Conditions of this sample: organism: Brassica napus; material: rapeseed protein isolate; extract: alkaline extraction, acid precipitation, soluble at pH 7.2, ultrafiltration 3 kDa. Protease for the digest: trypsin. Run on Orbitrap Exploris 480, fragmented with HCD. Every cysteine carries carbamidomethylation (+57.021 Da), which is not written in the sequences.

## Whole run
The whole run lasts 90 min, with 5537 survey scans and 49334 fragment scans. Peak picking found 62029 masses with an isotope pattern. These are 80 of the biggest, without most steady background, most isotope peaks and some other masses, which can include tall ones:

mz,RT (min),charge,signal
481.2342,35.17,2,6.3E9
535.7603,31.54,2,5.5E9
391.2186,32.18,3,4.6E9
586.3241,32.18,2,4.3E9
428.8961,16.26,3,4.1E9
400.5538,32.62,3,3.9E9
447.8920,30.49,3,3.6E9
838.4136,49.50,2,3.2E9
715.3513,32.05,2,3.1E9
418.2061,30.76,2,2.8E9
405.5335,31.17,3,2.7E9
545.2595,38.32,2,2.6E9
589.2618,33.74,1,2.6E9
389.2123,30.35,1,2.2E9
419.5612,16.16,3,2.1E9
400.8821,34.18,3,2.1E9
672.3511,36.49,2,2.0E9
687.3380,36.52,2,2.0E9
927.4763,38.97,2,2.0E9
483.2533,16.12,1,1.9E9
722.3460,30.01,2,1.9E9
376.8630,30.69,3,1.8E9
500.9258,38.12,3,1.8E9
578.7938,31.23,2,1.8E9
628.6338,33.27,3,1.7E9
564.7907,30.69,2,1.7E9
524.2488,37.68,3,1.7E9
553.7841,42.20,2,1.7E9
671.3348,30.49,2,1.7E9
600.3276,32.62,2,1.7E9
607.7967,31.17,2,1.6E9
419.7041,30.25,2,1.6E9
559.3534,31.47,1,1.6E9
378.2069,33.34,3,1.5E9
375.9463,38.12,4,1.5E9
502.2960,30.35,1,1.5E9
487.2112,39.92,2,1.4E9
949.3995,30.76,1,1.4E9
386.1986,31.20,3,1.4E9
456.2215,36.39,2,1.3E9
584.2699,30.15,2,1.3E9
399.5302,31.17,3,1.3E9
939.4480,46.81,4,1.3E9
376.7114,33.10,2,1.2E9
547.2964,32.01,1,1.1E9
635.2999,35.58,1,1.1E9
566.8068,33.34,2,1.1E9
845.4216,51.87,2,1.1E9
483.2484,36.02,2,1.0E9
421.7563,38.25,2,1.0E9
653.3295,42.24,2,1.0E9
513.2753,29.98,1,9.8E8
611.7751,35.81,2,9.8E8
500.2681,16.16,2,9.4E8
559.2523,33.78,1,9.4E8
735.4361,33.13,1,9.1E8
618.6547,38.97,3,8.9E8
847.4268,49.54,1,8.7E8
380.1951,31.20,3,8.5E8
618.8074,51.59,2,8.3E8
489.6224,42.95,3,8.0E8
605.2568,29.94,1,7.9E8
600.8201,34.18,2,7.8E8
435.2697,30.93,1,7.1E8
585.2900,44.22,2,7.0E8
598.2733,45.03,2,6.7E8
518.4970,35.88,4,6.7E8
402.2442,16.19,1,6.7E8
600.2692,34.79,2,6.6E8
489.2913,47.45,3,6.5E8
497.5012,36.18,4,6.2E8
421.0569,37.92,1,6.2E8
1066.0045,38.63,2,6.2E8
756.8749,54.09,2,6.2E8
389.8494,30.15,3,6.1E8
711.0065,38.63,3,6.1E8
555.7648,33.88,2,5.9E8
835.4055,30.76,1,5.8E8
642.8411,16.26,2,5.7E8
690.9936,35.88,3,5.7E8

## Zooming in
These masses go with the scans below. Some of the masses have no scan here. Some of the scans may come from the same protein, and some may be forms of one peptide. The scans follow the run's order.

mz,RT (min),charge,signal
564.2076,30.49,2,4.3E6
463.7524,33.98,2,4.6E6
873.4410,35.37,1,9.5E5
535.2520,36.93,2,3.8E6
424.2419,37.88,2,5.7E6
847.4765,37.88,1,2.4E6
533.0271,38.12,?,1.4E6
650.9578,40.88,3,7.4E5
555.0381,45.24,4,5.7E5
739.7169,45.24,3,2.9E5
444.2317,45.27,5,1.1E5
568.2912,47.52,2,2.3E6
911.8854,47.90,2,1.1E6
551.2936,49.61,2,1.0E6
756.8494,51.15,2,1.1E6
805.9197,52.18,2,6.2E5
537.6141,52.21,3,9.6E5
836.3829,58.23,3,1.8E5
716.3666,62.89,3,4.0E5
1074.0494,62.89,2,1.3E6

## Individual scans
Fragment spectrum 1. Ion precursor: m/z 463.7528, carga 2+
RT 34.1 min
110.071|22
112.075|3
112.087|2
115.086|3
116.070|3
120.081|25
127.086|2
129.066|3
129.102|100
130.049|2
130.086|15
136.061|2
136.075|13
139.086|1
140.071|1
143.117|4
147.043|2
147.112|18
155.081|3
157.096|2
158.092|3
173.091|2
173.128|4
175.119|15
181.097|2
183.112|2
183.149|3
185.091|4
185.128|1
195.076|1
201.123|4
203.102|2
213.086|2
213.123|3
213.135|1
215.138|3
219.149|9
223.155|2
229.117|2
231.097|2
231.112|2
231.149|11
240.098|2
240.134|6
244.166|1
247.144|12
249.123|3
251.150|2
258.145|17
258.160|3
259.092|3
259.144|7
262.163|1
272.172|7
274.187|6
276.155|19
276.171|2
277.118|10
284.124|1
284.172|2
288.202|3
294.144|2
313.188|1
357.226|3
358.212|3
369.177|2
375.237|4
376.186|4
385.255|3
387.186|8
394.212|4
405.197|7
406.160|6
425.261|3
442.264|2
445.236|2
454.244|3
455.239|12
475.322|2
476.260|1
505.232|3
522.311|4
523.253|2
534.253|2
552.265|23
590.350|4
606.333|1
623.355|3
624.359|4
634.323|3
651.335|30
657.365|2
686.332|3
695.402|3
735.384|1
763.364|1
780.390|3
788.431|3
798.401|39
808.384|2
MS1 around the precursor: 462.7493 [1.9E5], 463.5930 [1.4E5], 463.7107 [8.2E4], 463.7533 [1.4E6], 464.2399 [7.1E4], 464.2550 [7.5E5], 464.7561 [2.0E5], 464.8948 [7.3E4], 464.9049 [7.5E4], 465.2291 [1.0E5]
Peak identities: 147.112 -> y1 +K | 276.155 -> y2 +E | 405.197 -> y3 +E | 552.265 -> y4 +F | 651.335 -> y5 +V | 798.401 -> y6 +F | 276.171 -> b2 +KF | 375.237 -> b3 +V | 522.311 -> b4 +F | 780.390 -> b6 +EE | 129.102 -> y1-18 | 130.086 -> y1-17 | 258.145 -> y2-18 | 387.186 -> y3-18 | 534.253 -> y4-18 | 258.160 -> b2-18 | 259.144 -> b2-17 | 357.226 -> b3-18 | 358.212 -> b3-17 | 634.323 -> b5-17 | 763.364 -> b6-17 | 455.239 -> prec-17^2 | 219.149 -> int FV-28 | 231.097 -> int EE-28 | 247.144 -> int FV | 249.123 -> int FE-28 | 259.092 -> int EE | 277.118 -> int FE | 376.186 -> int VFE | 394.212 -> int FVF | 406.160 -> int FEE | 523.253 -> int FVFE | 120.081 -> immonium F
Putative peptide: KFVFEEK 99%
Source protein: Jacalin-type lectin domain-containing protein (HID58_038433, A0ABQ8BR02)

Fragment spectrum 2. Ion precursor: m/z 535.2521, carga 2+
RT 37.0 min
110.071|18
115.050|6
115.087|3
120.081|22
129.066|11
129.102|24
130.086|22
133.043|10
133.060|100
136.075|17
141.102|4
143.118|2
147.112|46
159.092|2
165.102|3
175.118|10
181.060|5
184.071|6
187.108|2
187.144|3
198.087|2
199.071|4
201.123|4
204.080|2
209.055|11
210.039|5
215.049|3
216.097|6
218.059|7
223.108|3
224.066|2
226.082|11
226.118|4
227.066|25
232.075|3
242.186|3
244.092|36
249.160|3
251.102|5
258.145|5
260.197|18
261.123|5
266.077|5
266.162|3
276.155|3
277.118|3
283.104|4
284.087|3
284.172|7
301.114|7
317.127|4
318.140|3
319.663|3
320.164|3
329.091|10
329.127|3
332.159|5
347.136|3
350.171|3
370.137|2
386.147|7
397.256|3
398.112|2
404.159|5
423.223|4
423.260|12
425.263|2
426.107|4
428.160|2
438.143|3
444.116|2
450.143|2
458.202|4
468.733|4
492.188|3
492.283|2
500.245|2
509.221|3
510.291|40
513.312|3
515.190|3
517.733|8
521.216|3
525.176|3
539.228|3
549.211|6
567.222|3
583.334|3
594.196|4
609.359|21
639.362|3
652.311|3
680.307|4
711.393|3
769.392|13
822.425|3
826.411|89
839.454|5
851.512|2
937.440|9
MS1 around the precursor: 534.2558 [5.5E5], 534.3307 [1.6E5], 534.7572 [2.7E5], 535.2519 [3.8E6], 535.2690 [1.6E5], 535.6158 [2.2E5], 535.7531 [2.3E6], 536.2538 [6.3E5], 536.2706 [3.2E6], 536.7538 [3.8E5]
Peak identities: 147.112 -> y1 +K | 260.197 -> y2 +I | 423.260 -> y3 +Y | 510.291 -> y4 +S | 609.359 -> y5 +V | 769.392 -> y6 +C | 826.411 -> y7 +G | 244.092 -> b2 +DQ | 301.114 -> b3 +G | 129.102 -> y1-18 | 130.086 -> y1-17 | 242.186 -> y2-18 | 492.283 -> y4-18 | 937.440 -> y8-17 | 468.733 -> y8-18^2 | 226.082 -> b2-18 | 227.066 -> b2-17 | 283.104 -> b3-18 | 284.087 -> b3-17 | 444.116 -> b4-17 | 216.097 -> a2 | 187.108 -> int VS | 218.059 -> int GC | 223.108 -> int SY-28 | 251.102 -> int SY | 317.127 -> int GCV | 329.127 -> int CVS-18 | 332.159 -> int VSY-18 | 347.136 -> int CVS | 350.171 -> int VSY | 404.159 -> int GCVS | 133.043 -> immonium C(cam) | 136.075 -> immonium Y
Putative peptide: DQGCVSYIK 99%
Source protein: Jacalin-type lectin domain-containing protein (HID58_038433, A0ABQ8BR02)
Further peaks fit a co-eluting peptide: ACQQWLHK (2+), giving 232.075 -> b2 | 284.172 -> y2 | 397.256 -> y3 | 583.334 -> y4 | 711.393 -> y5 | 839.454 -> y6

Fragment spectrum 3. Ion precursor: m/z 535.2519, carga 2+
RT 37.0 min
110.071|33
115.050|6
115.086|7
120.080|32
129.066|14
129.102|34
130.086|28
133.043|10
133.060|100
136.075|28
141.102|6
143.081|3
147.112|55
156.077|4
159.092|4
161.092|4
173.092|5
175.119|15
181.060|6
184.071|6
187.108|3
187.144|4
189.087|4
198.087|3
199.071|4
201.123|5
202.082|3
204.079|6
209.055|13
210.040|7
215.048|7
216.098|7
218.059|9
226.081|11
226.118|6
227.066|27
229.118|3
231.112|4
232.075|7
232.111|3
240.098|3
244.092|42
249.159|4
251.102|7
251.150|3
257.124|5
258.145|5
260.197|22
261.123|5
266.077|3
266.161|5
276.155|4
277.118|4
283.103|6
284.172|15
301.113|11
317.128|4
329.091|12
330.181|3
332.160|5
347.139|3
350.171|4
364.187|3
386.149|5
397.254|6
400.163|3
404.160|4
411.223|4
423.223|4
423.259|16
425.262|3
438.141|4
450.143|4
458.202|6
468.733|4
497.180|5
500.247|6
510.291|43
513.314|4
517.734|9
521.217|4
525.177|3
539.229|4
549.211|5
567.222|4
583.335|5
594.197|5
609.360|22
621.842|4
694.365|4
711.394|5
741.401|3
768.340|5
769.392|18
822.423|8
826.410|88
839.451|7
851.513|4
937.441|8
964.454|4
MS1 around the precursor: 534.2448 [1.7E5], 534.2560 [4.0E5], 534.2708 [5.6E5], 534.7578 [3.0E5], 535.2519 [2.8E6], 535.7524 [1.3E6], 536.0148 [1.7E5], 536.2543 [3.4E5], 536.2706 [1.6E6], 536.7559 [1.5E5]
Same precursor as scan 2 and at about the same time. Shared peaks include scan 2's b3, y1, y2, y3, y4, y5, y6 and y7.
Peak identities: 147.112 -> y1 +K | 260.197 -> y2 +I | 423.259 -> y3 +Y | 510.291 -> y4 +S | 609.360 -> y5 +V | 769.392 -> y6 +C | 826.410 -> y7 +G | 244.092 -> b2 +DQ | 301.113 -> b3 +G | 129.102 -> y1-18 | 130.086 -> y1-17 | 937.441 -> y8-17 | 468.733 -> y8-18^2 | 226.081 -> b2-18 | 227.066 -> b2-17 | 283.103 -> b3-18 | 216.098 -> a2 | 187.108 -> int VS | 218.059 -> int GC | 251.102 -> int SY | 317.128 -> int GCV | 332.160 -> int VSY-18 | 347.139 -> int CVS | 350.171 -> int VSY | 364.187 -> int SYI | 404.160 -> int GCVS | 133.043 -> immonium C(cam) | 136.075 -> immonium Y
Putative peptide: DQGCVSYIK 99%
Source protein: Jacalin-type lectin domain-containing protein (HID58_038433, A0ABQ8BR02)
Further peaks fit a co-eluting peptide: ACQQWLHK (2+), giving 232.075 -> b2 | 284.172 -> y2 | 397.254 -> y3 | 583.335 -> y4 | 711.394 -> y5 | 839.451 -> y6

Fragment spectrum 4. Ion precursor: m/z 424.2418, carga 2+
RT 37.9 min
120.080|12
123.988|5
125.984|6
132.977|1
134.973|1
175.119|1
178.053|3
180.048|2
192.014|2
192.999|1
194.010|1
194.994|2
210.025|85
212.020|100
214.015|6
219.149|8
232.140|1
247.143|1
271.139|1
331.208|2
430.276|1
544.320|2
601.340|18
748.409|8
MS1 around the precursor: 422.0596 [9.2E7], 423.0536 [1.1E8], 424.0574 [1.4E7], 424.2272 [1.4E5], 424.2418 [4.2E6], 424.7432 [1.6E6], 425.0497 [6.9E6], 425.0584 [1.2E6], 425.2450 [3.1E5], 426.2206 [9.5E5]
Peak identities: 175.119 -> y1 +R | 232.140 -> y2 +G | 331.208 -> y3 +V | 430.276 -> y4 +V | 544.320 -> y5 +N | 601.340 -> y6 +G | 748.409 -> y7 +F | 247.143 -> b2 +VF | 219.149 -> a2 | 271.139 -> int GNV | 120.080 -> immonium F
Putative peptide: VFGNVVGR 99%
Source protein: Jacalin-type lectin domain-containing protein (HID58_038433, A0ABQ8BR02)

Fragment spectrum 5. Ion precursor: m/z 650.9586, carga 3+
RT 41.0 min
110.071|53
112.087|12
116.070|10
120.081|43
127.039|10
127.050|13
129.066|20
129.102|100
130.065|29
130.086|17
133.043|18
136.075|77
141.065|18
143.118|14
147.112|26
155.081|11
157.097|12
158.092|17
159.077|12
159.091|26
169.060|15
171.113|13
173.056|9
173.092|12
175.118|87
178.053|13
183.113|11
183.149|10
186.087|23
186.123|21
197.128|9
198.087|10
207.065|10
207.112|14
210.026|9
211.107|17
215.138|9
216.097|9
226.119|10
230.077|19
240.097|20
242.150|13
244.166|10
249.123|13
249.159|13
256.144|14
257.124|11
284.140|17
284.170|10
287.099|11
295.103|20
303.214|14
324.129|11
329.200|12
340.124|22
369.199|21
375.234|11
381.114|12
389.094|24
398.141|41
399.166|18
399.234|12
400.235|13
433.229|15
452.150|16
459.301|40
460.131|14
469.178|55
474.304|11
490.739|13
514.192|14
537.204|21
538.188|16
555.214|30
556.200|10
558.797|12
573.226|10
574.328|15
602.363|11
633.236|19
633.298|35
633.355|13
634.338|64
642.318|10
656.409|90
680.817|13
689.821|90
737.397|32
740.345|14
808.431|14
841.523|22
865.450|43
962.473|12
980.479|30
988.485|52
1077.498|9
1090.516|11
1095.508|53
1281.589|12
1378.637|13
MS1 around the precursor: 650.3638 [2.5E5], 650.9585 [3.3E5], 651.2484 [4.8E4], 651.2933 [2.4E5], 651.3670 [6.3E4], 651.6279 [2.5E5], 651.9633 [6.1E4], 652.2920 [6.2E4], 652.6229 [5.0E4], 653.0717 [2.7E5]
Peak identities: 147.112 -> y1 +K | 303.214 -> y2 +R | 459.301 -> y4 +GV | 574.328 -> y5 +D | 737.397 -> y6 +Y | 369.199 -> y6^2 | 808.431 -> y7 +A | 865.450 -> y8 +G | 433.229 -> y8^2 | 980.479 -> y9 +D | 490.739 -> y9^2 | 1095.508 -> y10 +D | 1281.589 -> y11 +W | 1378.637 -> y12 +P | 689.821 -> y12^2 | 740.345 -> y13^2 +T | 186.087 -> b2 +QG | 573.226 -> b7 | 129.102 -> y1-18 | 130.086 -> y1-17 | 962.473 -> y9-18 | 1077.498 -> y10-18 | 680.817 -> y12-18^2 | 169.060 -> b2-17 | 340.124 -> b4-18 | 555.214 -> b7-18 | 556.200 -> b7-17 | 158.092 -> a2 | 198.087 -> int GGT-18 | 216.097 -> int GGT | 230.077 -> int GGN[+0.9840] | 287.099 -> int GGN[+0.9840]G | 399.166 -> int PWD | 514.192 -> int PWDD | 112.087 -> immonium R-17 | 136.075 -> immonium Y | 159.091 -> immonium W
Putative peptide: QGGN[+0.9840]GGTPWDDGAYDGVRK 90%
Source protein: Jacalin-type lectin domain-containing protein (HID58_038433, A0ABQ8BR02)

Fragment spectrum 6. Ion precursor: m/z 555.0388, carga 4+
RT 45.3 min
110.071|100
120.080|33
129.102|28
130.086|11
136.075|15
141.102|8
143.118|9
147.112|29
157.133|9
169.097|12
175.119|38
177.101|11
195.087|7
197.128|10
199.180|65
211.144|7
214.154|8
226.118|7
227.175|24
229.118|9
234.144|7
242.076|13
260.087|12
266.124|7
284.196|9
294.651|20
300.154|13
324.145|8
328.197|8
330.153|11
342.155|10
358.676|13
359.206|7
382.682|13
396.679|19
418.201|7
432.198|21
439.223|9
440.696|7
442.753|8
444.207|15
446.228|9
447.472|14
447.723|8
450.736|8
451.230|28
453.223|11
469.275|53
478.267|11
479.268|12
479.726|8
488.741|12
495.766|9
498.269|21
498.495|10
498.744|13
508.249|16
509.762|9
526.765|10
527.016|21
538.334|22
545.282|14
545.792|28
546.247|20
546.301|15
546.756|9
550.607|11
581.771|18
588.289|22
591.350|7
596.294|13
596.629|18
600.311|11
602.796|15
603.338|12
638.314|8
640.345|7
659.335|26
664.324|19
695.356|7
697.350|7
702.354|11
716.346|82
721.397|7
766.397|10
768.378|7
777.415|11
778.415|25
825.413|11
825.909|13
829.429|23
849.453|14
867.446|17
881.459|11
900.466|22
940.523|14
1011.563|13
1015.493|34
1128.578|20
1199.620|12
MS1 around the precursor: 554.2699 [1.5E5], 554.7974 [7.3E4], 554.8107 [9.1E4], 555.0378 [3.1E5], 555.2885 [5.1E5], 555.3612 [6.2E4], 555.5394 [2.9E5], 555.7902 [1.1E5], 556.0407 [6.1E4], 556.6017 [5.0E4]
Peak identities: 175.119 -> y1 +R | 451.230 -> y3 +FE | 226.118 -> y3^2 | 588.289 -> y4 +H | 294.651 -> y4^2 | 716.346 -> y6 +GA | 358.676 -> y6^2 | 829.429 -> y7 +I | 900.466 -> y8 +A | 450.736 -> y8^2 | 1015.493 -> y9 +D | 508.249 -> y9^2 | 1128.578 -> y10 +I | 1199.620 -> y11 +A | 600.311 -> y11^2 | 446.228 -> y12^3 +H | 697.350 -> y13^2 +G | 825.413 -> y16^2 +GQA | 550.607 -> y16^3 | 596.294 -> y17^3 +H | 664.324 -> y19^3 +GF | 498.495 -> y19^4 | 526.765 -> y20^4 +L | 227.175 -> b2 +LL | 284.196 -> b3 +G | 881.459 -> b9 | 509.762 -> b10^2 +H | 545.282 -> b11^2 +A | 199.180 -> a2 | 195.087 -> int HG | 229.118 -> int ID | 266.124 -> int AGH | 300.154 -> int AID | 342.155 -> int GFH | 110.071 -> immonium H | 120.080 -> immonium F | 498.744 -> y19^4+i | 527.016 -> y20^4+i | 596.629 -> y17^3+i | 825.909 -> y16^2+i
Putative peptide: LLGFHGQAGHAIDAIGAHFER 99%
Source protein: Jacalin-type lectin domain-containing protein (HID58_038433, A0ABQ8BR02)

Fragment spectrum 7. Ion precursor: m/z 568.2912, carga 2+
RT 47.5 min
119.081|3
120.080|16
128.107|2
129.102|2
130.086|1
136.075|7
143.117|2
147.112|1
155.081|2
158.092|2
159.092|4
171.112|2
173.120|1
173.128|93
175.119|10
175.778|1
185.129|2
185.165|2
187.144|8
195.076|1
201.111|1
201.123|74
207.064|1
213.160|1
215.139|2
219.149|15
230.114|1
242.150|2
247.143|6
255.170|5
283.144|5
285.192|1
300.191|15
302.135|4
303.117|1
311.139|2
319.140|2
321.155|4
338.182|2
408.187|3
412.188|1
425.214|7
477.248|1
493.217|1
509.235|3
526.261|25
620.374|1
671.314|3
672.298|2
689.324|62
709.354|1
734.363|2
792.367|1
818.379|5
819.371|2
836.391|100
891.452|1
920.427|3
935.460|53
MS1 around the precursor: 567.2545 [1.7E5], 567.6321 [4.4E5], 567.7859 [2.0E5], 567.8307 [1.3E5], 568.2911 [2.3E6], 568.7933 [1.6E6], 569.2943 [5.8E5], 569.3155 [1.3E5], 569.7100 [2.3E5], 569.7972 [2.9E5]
Peak identities: 175.119 -> y1 +R | 338.182 -> y2 +Y | 425.214 -> y3 +S | 526.261 -> y4 +T | 689.324 -> y5 +Y | 836.391 -> y6 +F | 935.460 -> y7 +V | 201.123 -> b2 +SL | 300.191 -> b3 +V | 158.092 -> y1-17 | 321.155 -> y2-17 | 408.187 -> y3-17 | 509.235 -> y4-17 | 671.314 -> y5-18 | 672.298 -> y5-17 | 818.379 -> y6-18 | 819.371 -> y6-17 | 173.128 -> a2 | 185.165 -> int LV-28 | 213.160 -> int LV | 219.149 -> int VF-28 | 247.143 -> int VF | 283.144 -> int FY-28 | 311.139 -> int FY | 412.188 -> int FYT | 120.080 -> immonium F | 136.075 -> immonium Y
Putative peptide: SLVFYTSYR 99%
Source protein: Jacalin-type lectin domain-containing protein (HID58_038433, A0ABQ8BR02)

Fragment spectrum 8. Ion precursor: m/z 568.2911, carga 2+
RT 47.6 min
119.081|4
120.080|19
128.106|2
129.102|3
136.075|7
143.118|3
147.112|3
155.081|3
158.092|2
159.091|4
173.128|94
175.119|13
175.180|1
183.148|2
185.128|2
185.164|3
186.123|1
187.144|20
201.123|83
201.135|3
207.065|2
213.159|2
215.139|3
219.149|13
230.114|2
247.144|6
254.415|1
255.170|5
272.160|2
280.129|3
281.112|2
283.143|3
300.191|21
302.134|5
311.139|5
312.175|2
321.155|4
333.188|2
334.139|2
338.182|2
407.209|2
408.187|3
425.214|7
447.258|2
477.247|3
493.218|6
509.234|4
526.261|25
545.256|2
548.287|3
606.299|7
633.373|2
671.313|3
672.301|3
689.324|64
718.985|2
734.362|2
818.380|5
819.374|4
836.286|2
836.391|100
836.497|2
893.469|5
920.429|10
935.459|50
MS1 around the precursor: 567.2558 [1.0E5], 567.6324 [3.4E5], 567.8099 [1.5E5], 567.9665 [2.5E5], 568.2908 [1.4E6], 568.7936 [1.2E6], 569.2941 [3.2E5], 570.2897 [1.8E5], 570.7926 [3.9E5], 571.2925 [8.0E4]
Same precursor as scan 7 and at about the same time. Recurring here: scan 7's b3, y1, y2, y3, y4, y5, y6 and y7.
Peak identities: 175.119 -> y1 +R | 338.182 -> y2 +Y | 425.214 -> y3 +S | 526.261 -> y4 +T | 689.324 -> y5 +Y | 836.391 -> y6 +F | 935.459 -> y7 +V | 201.123 -> b2 +SL | 300.191 -> b3 +V | 447.258 -> b4 +F | 158.092 -> y1-17 | 321.155 -> y2-17 | 408.187 -> y3-17 | 509.234 -> y4-17 | 671.313 -> y5-18 | 672.301 -> y5-17 | 818.380 -> y6-18 | 819.374 -> y6-17 | 173.128 -> a2 | 185.164 -> int LV-28 | 213.159 -> int LV | 219.149 -> int VF-28 | 247.144 -> int VF | 283.143 -> int FY-28 | 311.139 -> int FY | 120.080 -> immonium F | 136.075 -> immonium Y
Putative peptide: SLVFYTSYR 99%
Source protein: Jacalin-type lectin domain-containing protein (HID58_038433, A0ABQ8BR02)
Further peaks fit a co-eluting peptide: TLGEWAGLCK (2+), giving 147.112 -> y1 | 215.139 -> b2 | 272.160 -> b3 | 477.247 -> y4 | 548.287 -> y5 | 734.362 -> y6 | 920.429 -> y8

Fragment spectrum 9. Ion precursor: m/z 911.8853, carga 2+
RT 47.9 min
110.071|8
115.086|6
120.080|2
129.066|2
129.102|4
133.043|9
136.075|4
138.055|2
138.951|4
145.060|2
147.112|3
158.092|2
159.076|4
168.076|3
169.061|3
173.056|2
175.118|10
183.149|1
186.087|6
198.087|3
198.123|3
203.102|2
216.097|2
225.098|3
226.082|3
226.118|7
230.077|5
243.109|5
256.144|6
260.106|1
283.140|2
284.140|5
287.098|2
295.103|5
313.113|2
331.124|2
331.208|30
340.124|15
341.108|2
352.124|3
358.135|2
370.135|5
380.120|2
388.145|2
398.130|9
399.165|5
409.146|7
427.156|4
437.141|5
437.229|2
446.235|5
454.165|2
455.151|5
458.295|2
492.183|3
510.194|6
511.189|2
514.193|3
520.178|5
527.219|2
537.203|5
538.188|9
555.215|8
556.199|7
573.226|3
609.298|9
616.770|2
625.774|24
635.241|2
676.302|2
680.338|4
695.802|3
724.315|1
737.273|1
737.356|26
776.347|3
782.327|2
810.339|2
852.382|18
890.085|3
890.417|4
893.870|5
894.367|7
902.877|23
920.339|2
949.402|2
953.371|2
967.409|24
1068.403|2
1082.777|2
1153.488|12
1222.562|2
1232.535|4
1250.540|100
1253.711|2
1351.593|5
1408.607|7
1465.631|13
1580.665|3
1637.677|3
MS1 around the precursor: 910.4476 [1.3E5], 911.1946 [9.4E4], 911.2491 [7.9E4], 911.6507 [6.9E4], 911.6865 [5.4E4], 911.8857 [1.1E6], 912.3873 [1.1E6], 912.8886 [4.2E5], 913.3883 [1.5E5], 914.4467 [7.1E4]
Against scan 5, the neutral mass is about 128.10 Da lighter. The peaks in common include scan 5's b2 and b7. Moved by the same mass: that scan's y2 to 175.118 (y1 here), y4 to 331.208 (y3 here), y5 to 446.235 (y4 here), y6 to 609.298 (y5 here), y7 to 680.338 (y6 here).
Peak identities: 175.118 -> y1 +R | 331.208 -> y3 +GV | 446.235 -> y4 +D | 609.298 -> y5 +Y | 680.338 -> y6 +A | 737.356 -> y7 +G | 852.382 -> y8 +D | 967.409 -> y9 +D | 1153.488 -> y10 +W | 1250.540 -> y11 +P | 625.774 -> y11^2 | 1351.593 -> y12 +T | 676.302 -> y12^2 | 1408.607 -> y13 +G | 1465.631 -> y14 +G | 1580.665 -> y15 +N[+0.9840] | 1637.677 -> y16 +G | 186.087 -> b2 +QG | 243.109 -> b3 +G | 358.135 -> b4 +N[+0.9840] | 573.226 -> b7 +GGT | 949.402 -> y9-18 | 1232.535 -> y11-18 | 616.770 -> y11-18^2 | 695.802 -> y13-18^2 | 724.315 -> y14-18^2 | 810.339 -> y16-18^2 | 168.076 -> b2-18 | 169.061 -> b2-17 | 225.098 -> b3-18 | 226.082 -> b3-17 | 340.124 -> b4-18 | 341.108 -> b4-17 | 398.130 -> b5-17 | 454.165 -> b6-18 | 455.151 -> b6-17 | 555.215 -> b7-18 | 556.199 -> b7-17 | 953.371 -> b10-18 | 1068.403 -> b11-18 | 158.092 -> a2 | 902.877 -> prec-18^2 | 129.066 -> int GA | 145.060 -> int GN[+0.9840]-28 | 159.076 -> int GT | 173.056 -> int GN[+0.9840] | 198.087 -> int GGT-18 | 216.097 -> int GGT | 230.077 -> int GGN[+0.9840] | 256.144 -> int PW-28 | 284.140 -> int PW | 287.098 -> int GGN[+0.9840]G | 331.124 -> int N[+0.9840]GGT | 399.165 -> int PWD | 514.193 -> int PWDD | 136.075 -> immonium Y
Putative peptide: QGGN[+0.9840]GGTPWDDGAYDGVR 99%
Source protein: Jacalin-type lectin domain-containing protein (HID58_038433, A0ABQ8BR02)

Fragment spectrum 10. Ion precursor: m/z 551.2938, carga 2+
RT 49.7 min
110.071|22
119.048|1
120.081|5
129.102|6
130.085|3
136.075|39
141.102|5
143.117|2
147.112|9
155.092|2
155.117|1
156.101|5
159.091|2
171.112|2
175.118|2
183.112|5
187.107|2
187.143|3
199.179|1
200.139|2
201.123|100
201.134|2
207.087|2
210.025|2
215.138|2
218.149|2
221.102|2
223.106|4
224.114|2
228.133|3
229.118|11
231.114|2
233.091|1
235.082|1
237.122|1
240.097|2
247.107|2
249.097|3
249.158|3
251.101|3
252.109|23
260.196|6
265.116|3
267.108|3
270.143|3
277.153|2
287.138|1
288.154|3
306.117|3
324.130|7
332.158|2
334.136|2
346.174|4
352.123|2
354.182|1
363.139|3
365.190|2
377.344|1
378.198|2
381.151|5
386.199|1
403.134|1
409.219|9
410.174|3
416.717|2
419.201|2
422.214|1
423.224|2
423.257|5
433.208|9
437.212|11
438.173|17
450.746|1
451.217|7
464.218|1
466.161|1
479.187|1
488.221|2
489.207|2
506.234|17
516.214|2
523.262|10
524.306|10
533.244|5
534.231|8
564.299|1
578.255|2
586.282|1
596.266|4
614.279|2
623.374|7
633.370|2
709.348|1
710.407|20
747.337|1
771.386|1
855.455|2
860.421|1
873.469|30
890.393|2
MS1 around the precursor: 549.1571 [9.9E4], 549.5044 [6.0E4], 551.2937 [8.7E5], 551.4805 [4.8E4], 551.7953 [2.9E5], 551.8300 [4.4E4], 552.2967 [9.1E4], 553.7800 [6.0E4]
Peak identities: 147.112 -> y1 +K | 260.196 -> y2 +I | 423.257 -> y3 +Y | 524.306 -> y4 +T | 623.374 -> y5 +V | 710.407 -> y6 +S | 873.469 -> y7 +Y | 229.118 -> b2 +DI | 129.102 -> y1-18 | 130.085 -> y1-17 | 855.455 -> y7-18 | 201.123 -> a2 | 187.107 -> int SV | 223.106 -> int YS-28 | 233.091 -> int YS-18 | 237.122 -> int TY-28 | 247.107 -> int TY-18 | 249.158 -> int IY-28 | 251.101 -> int YS | 265.116 -> int TY | 270.143 -> int SVT-18 | 277.153 -> int IY | 288.154 -> int SVT | 378.198 -> int TYI | 451.217 -> int YSVT | 136.075 -> immonium Y
Putative peptide: DIYSVTYIK 99%
Source protein: Jacalin-type lectin domain-containing protein (HID58_038433, A0ABQ8BR02)

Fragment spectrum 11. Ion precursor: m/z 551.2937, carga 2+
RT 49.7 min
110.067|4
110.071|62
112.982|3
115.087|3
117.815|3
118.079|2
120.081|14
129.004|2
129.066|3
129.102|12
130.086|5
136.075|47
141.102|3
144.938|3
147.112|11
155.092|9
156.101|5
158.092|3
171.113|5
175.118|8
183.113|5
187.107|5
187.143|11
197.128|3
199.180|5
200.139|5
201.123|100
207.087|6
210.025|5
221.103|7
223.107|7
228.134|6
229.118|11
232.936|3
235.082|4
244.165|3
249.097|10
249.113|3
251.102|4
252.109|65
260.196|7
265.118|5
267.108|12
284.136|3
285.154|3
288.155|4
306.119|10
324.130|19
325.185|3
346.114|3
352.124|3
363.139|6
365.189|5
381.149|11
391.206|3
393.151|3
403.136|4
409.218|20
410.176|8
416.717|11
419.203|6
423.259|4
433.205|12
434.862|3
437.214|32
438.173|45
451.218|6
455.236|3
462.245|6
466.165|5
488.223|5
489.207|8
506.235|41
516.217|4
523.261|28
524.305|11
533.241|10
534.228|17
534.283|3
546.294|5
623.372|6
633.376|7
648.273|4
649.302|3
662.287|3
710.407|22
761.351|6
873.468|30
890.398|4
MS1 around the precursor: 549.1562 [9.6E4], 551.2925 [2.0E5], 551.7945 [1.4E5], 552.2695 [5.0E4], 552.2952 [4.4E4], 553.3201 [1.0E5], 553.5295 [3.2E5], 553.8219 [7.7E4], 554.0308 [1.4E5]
The same precursor as scan 10 and at about the same time. Recurring here: that scan's b2, y1, y2, y3, y4, y5, y6 and y7.
Peak identities: 147.112 -> y1 +K | 260.196 -> y2 +I | 423.259 -> y3 +Y | 524.305 -> y4 +T | 623.372 -> y5 +V | 710.407 -> y6 +S | 873.468 -> y7 +Y | 229.118 -> b2 +DI | 129.102 -> y1-18 | 130.086 -> y1-17 | 201.123 -> a2 | 288.155 -> int SVT | 451.218 -> int YSVT | 136.075 -> immonium Y
Putative peptide: DIYSVTYIK 99%
Source protein: Jacalin-type lectin domain-containing protein (HID58_038433, A0ABQ8BR02)

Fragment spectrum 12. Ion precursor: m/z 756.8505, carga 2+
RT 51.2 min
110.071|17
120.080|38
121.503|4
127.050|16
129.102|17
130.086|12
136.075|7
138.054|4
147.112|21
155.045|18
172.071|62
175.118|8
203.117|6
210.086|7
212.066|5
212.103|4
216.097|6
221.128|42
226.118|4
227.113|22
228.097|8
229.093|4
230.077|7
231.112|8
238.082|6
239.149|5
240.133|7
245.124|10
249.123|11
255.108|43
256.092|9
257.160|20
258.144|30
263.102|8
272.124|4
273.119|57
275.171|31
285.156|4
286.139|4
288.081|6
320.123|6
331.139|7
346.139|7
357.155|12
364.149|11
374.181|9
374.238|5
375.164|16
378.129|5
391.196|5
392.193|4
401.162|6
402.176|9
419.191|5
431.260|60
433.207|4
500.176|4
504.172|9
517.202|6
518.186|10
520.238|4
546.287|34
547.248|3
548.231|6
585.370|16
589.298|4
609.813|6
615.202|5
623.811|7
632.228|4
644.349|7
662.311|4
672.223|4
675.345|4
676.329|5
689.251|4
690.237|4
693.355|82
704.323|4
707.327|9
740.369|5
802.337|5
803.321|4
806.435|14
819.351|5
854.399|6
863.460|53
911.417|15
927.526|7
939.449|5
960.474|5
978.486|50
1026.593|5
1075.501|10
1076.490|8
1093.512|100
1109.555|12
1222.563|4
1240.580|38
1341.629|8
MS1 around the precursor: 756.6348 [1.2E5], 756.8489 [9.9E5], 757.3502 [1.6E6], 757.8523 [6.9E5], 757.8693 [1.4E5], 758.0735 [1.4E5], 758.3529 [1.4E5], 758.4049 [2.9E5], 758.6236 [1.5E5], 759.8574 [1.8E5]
Peak identities: 147.112 -> y1 +K | 275.171 -> y2 +Q | 374.238 -> y3 +V | 431.260 -> y4 +G | 546.287 -> y5 +D | 693.355 -> y6 +F | 806.435 -> y7 +I | 863.460 -> y8 +G | 978.486 -> y9 +D | 1093.512 -> y10 +D | 1240.580 -> y11 +F | 1341.629 -> y12 +T | 172.071 -> b2 +GN | 273.119 -> b3 +T | 129.102 -> y1-18 | 130.086 -> y1-17 | 257.160 -> y2-18 | 258.144 -> y2-17 | 675.345 -> y6-18 | 676.329 -> y6-17 | 960.474 -> y9-18 | 1075.501 -> y10-18 | 1076.490 -> y10-17 | 1222.563 -> y11-18 | 662.311 -> y12-18^2 | 155.045 -> b2-17 | 255.108 -> b3-18 | 256.092 -> b3-17 | 402.176 -> b4-18 | 517.202 -> b5-18 | 518.186 -> b5-17 | 632.228 -> b6-18 | 689.251 -> b7-18 | 690.237 -> b7-17 | 802.337 -> b8-18 | 803.321 -> b8-17 | 245.124 -> a3 | 216.097 -> int NT | 221.128 -> int TF-28 | 231.112 -> int TF-18 | 249.123 -> int TF | 263.102 -> int FD | 272.124 -> int DGV | 285.156 -> int GVQ | 286.139 -> int DGI | 288.081 -> int DDG | 320.123 -> int FDG | 346.139 -> int TFD-18 | 364.149 -> int TFD | 378.129 -> int FDD | 419.191 -> int FDGV | 433.207 -> int DGIF | 120.080 -> immonium F
Putative peptide: GNTFDDGIFDGVQK 99%
Source protein: Jacalin-type lectin domain-containing protein (HID58_038433, A0ABQ8BR02)

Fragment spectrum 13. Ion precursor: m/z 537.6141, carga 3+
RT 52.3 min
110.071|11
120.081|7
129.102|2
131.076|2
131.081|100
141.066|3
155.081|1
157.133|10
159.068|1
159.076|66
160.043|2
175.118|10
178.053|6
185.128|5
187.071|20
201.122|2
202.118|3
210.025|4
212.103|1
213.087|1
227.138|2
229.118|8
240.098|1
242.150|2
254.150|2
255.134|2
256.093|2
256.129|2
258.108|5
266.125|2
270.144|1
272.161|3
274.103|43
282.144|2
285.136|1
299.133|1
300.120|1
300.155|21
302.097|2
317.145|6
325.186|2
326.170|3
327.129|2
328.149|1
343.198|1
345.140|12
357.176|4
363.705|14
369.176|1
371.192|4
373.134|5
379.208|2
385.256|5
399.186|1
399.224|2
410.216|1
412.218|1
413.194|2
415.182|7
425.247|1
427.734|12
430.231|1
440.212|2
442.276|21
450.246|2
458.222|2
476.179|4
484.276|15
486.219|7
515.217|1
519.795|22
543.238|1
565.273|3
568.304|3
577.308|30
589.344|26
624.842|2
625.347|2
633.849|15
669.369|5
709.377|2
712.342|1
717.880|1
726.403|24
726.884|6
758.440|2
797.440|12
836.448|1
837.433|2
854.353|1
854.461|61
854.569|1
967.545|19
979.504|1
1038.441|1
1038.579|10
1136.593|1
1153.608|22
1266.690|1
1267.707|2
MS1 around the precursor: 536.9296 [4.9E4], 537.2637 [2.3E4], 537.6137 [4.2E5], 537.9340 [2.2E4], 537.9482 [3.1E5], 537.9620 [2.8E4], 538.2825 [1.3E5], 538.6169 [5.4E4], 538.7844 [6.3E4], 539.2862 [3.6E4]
Peak identities: 175.118 -> y1 +R | 385.256 -> y3 +PL | 442.276 -> y4 +G | 589.344 -> y5 +F | 726.403 -> y6 +H | 363.705 -> y6^2 | 797.440 -> y7 +A | 399.224 -> y7^2 | 854.461 -> y8 +G | 427.734 -> y8^2 | 967.545 -> y9 +L | 484.276 -> y9^2 | 1038.579 -> y10 +A | 519.795 -> y10^2 | 1153.608 -> y11 +D | 577.308 -> y11^2 | 1266.690 -> y12 +I | 633.849 -> y12^2 | 669.369 -> y13^2 +A | 726.884 -> y14^2 +D | 159.076 -> b2 +SA | 274.103 -> b3 +D | 345.140 -> b4 +A | 458.222 -> b5 +I | 425.247 -> y4-17 | 709.377 -> y6-17 | 837.433 -> y8-17 | 568.304 -> y11-18^2 | 624.842 -> y12-18^2 | 717.880 -> y14-18^2 | 141.066 -> b2-18 | 256.093 -> b3-18 | 327.129 -> b4-18 | 440.212 -> b5-18 | 131.081 -> a2 | 317.145 -> a4 | 430.231 -> a5 | 155.081 -> int GP | 157.133 -> int AI-28 | 185.128 -> int AI | 187.071 -> int AD | 201.122 -> int ID-28 | 229.118 -> int ID | 242.150 -> int ALG | 258.108 -> int ADA | 266.125 -> int GAH | 285.136 -> int HF | 300.155 -> int DAI | 357.176 -> int DALG | 371.192 -> int ADAI | 379.208 -> int LGAH | 413.194 -> int GAHF | 415.182 -> int DAID | 110.071 -> immonium H | 120.081 -> immonium F | 625.347 -> y12-18^2+i
Putative peptide: SADAIDALGAHFGPLR 99%
Source protein: Jacalin-type lectin domain-containing protein (HID58_038433, A0ABQ8BR02)

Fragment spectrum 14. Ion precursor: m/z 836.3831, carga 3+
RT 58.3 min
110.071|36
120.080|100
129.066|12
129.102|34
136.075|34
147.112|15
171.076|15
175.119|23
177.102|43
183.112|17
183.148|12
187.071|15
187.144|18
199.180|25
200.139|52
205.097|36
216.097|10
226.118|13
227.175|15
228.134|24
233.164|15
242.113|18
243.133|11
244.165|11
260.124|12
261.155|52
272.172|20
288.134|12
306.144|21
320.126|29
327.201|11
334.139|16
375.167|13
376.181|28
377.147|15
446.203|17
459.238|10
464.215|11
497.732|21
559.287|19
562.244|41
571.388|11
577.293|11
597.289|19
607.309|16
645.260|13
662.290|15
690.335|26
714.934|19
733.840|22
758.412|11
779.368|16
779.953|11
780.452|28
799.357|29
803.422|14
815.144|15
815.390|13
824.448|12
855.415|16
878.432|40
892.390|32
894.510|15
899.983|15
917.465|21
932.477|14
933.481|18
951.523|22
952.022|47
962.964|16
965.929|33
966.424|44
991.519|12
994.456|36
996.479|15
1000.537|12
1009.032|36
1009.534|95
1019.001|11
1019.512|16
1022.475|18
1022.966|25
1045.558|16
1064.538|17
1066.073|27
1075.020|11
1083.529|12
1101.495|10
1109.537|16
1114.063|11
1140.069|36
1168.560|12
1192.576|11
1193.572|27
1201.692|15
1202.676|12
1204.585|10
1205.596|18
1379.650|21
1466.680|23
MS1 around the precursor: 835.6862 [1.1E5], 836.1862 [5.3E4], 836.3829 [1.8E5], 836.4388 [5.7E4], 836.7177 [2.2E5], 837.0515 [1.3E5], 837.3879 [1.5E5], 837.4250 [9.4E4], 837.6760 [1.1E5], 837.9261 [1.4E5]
Peak identities: 147.112 -> y1 +K | 261.155 -> y3 +GG | 376.181 -> y4 +N[+0.9840] | 562.244 -> y6 +GE | 690.335 -> y7 +K | 803.422 -> y8 +L | 917.465 -> y9 +N | 459.238 -> y9^2 | 1064.538 -> y10 +F | 1193.572 -> y11 +E | 597.289 -> y11^2 | 1379.650 -> y13 +GE | 1466.680 -> y14 +S | 733.840 -> y14^2 | 799.357 -> y15^2 +M | 892.390 -> y17^2 +GE | 965.929 -> y18^2 +F | 1022.475 -> y19^2 +L | 1101.495 -> y21^2 +SA | 205.097 -> b2 +GF | 306.144 -> b3 +T | 464.215 -> b5 +SA | 577.293 -> b6 +L | 129.102 -> y1-18 | 288.134 -> b3-18 | 375.167 -> b4-18 | 446.203 -> b5-18 | 559.287 -> b6-18 | 177.102 -> a2 | 242.113 -> int TSA-18 | 260.124 -> int TSA | 334.139 -> int FGE | 120.080 -> immonium F | 966.424 -> y18^2+i
Putative peptide: GFTSALFGEMSGEEFNLKGEN[+0.9840]GGK 99%
Source protein: Jacalin-type lectin domain-containing protein (HID58_038433, A0ABQ8BR02)

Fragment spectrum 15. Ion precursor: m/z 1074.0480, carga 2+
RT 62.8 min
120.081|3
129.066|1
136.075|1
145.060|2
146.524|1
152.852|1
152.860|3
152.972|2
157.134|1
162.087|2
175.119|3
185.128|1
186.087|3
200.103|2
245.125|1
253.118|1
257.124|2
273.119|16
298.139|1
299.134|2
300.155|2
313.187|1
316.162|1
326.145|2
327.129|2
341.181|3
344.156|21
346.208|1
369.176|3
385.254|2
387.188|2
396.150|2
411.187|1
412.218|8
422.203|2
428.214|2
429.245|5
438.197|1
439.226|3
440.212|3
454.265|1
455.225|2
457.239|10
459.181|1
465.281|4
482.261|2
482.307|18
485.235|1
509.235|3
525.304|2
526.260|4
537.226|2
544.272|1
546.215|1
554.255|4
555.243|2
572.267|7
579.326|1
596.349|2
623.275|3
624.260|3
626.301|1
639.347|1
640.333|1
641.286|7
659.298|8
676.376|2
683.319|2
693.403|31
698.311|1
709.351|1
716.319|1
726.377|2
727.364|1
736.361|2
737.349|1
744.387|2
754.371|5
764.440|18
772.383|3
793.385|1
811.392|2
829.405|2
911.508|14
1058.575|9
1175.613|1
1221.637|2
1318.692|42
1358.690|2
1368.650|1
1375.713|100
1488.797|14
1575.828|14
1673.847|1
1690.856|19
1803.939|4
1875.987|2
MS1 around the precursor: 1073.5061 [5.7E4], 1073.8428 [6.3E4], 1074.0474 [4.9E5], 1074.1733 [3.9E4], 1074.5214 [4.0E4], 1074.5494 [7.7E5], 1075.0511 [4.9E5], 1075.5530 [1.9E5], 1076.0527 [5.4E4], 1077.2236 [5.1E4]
Peak identities: 175.119 -> y1 +R | 385.254 -> y3 +PL | 482.307 -> y4 +P | 596.349 -> y5 +N | 693.403 -> y6 +P | 764.440 -> y7 +A | 911.508 -> y8 +F | 1058.575 -> y9 +F | 1221.637 -> y10 +Y | 1318.692 -> y11 +P | 1375.713 -> y12 +G | 1488.797 -> y13 +I | 1575.828 -> y14 +S | 1690.856 -> y15 +D | 1803.939 -> y16 +L | 145.060 -> b2 +SG | 273.119 -> b3 +Q | 344.156 -> b4 +A | 457.239 -> b5 +L | 572.267 -> b6 +D | 659.298 -> b7 +S | 772.383 -> b8 +I | 829.405 -> b9 +G | 465.281 -> y4-17 | 579.326 -> y5-17 | 676.376 -> y6-17 | 1358.690 -> y12-17 | 326.145 -> b4-18 | 327.129 -> b4-17 | 439.226 -> b5-18 | 440.212 -> b5-17 | 554.255 -> b6-18 | 555.243 -> b6-17 | 641.286 -> b7-18 | 754.371 -> b8-18 | 811.392 -> b9-18 | 245.125 -> a3 | 316.162 -> a4 | 429.245 -> a5 | 544.272 -> a6 | 744.387 -> a8 | 157.134 -> int AL-28 | 185.128 -> int AL | 186.087 -> int GQ | 200.103 -> int QA | 257.124 -> int GQA | 300.155 -> int ALD | 313.187 -> int QAL | 387.188 -> int ALDS | 428.214 -> int QALD | 120.081 -> immonium F | 136.075 -> immonium Y
Putative peptide: SGQALDSIGPYFFAPNPPLR 99%
Source protein: Jacalin-type lectin domain-containing protein (HID58_038433, A0ABQ8BR02)

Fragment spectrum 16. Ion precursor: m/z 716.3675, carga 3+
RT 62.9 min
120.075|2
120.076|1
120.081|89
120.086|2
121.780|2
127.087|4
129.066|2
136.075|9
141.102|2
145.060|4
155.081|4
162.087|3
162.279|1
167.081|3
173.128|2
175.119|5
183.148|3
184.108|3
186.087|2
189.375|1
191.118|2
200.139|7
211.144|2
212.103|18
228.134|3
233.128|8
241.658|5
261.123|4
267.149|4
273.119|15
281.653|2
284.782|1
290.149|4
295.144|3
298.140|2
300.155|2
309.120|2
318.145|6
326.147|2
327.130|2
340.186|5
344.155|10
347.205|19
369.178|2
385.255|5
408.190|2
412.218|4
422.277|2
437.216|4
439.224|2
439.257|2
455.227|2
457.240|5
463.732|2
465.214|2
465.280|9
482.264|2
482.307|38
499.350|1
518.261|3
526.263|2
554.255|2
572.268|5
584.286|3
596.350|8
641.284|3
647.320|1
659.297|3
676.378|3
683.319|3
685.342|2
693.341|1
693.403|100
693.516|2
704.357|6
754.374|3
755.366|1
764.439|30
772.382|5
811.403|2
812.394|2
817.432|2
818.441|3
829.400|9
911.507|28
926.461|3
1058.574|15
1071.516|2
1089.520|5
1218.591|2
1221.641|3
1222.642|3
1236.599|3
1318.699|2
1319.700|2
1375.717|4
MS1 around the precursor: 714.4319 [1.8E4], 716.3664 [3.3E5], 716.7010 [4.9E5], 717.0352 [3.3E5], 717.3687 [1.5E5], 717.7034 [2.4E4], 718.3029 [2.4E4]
The same neutral mass as scan 15, at another charge and at about the same time. The peaks in common include that scan's y5, y6, y7, y8, y9, y10, y11 and y12.
Peak identities: 175.119 -> y1 +R | 385.255 -> y3 +PL | 482.307 -> y4 +P | 241.658 -> y4^2 | 596.350 -> y5 +N | 693.403 -> y6 +P | 347.205 -> y6^2 | 764.439 -> y7 +A | 911.507 -> y8 +F | 1058.574 -> y9 +F | 1221.641 -> y10 +Y | 1318.699 -> y11 +P | 1375.717 -> y12 +G | 145.060 -> b2 +SG | 273.119 -> b3 +Q | 344.155 -> b4 +A | 457.240 -> b5 +L | 572.268 -> b6 +D | 659.297 -> b7 +S | 772.382 -> b8 +I | 829.400 -> b9 +G | 926.461 -> b10 +P | 1089.520 -> b11 +Y | 1236.599 -> b12 +F | 465.280 -> y4-17 | 676.378 -> y6-17 | 326.147 -> b4-18 | 327.130 -> b4-17 | 439.224 -> b5-18 | 554.255 -> b6-18 | 641.284 -> b7-18 | 754.374 -> b8-18 | 1071.516 -> b11-18 | 127.087 -> int GP-28 | 155.081 -> int GP | 183.148 -> int PL-28 | 184.108 -> int PN-28 | 186.087 -> int GQ | 211.144 -> int PL | 212.103 -> int PN | 233.128 -> int PY-28 | 261.123 -> int PY | 267.149 -> int FF-28 | 295.144 -> int FF | 300.155 -> int ALD | 318.145 -> int GPY | 408.190 -> int PYF | 465.214 -> int GPYF | 120.081 -> immonium F | 136.075 -> immonium Y | 1222.642 -> y10+i | 1319.700 -> y11+i
Putative peptide: SGQALDSIGPYFFAPNPPLR 99%
Source protein: Jacalin-type lectin domain-containing protein (HID58_038433, A0ABQ8BR02)

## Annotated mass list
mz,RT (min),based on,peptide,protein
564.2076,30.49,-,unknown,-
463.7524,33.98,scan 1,KFVFEEK,Jacalin-type lectin domain-containing protein (A0ABQ8BR02)
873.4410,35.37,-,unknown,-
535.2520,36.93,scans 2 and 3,DQGCVSYIK,Jacalin-type lectin domain-containing protein (A0ABQ8BR02)
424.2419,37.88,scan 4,VFGNVVGR,Jacalin-type lectin domain-containing protein (A0ABQ8BR02)
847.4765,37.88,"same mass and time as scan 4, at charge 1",VFGNVVGR,Jacalin-type lectin domain-containing protein (A0ABQ8BR02)
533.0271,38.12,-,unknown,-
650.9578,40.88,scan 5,QGGN[+0.9840]GGTPWDDGAYDGVRK,Jacalin-type lectin domain-containing protein (A0ABQ8BR02)
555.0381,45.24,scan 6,LLGFHGQAGHAIDAIGAHFER,Jacalin-type lectin domain-containing protein (A0ABQ8BR02)
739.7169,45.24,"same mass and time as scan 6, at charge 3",LLGFHGQAGHAIDAIGAHFER,Jacalin-type lectin domain-containing protein (A0ABQ8BR02)
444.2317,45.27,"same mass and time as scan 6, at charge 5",LLGFHGQAGHAIDAIGAHFER,Jacalin-type lectin domain-containing protein (A0ABQ8BR02)
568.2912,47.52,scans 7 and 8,SLVFYTSYR,Jacalin-type lectin domain-containing protein (A0ABQ8BR02)
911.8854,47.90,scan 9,QGGN[+0.9840]GGTPWDDGAYDGVR,Jacalin-type lectin domain-containing protein (A0ABQ8BR02)
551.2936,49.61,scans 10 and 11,DIYSVTYIK,Jacalin-type lectin domain-containing protein (A0ABQ8BR02)
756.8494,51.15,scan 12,GNTFDDGIFDGVQK,Jacalin-type lectin domain-containing protein (A0ABQ8BR02)
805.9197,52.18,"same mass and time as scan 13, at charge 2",SADAIDALGAHFGPLR,Jacalin-type lectin domain-containing protein (A0ABQ8BR02)
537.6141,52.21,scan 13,SADAIDALGAHFGPLR,Jacalin-type lectin domain-containing protein (A0ABQ8BR02)
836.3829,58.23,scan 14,GFTSALFGEMSGEEFNLKGEN[+0.9840]GGK,Jacalin-type lectin domain-containing protein (A0ABQ8BR02)
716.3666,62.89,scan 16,SGQALDSIGPYFFAPNPPLR,Jacalin-type lectin domain-containing protein (A0ABQ8BR02)
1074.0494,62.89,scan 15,SGQALDSIGPYFFAPNPPLR,Jacalin-type lectin domain-containing protein (A0ABQ8BR02)

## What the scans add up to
- Scans 1, 2, 3, 4, 5, 6, 7, 8, 9, 10, 11, 12, 13, 14, 15 and 16: 12 peptides of Jacalin-type lectin domain-containing protein (HID58_038433, A0ABQ8BR02). These scans cover residues 41-49, 102-110, 141-160, 165-183, 256-270, 281-296, 443-456, 462-470 and 531-575 of its 579 residues.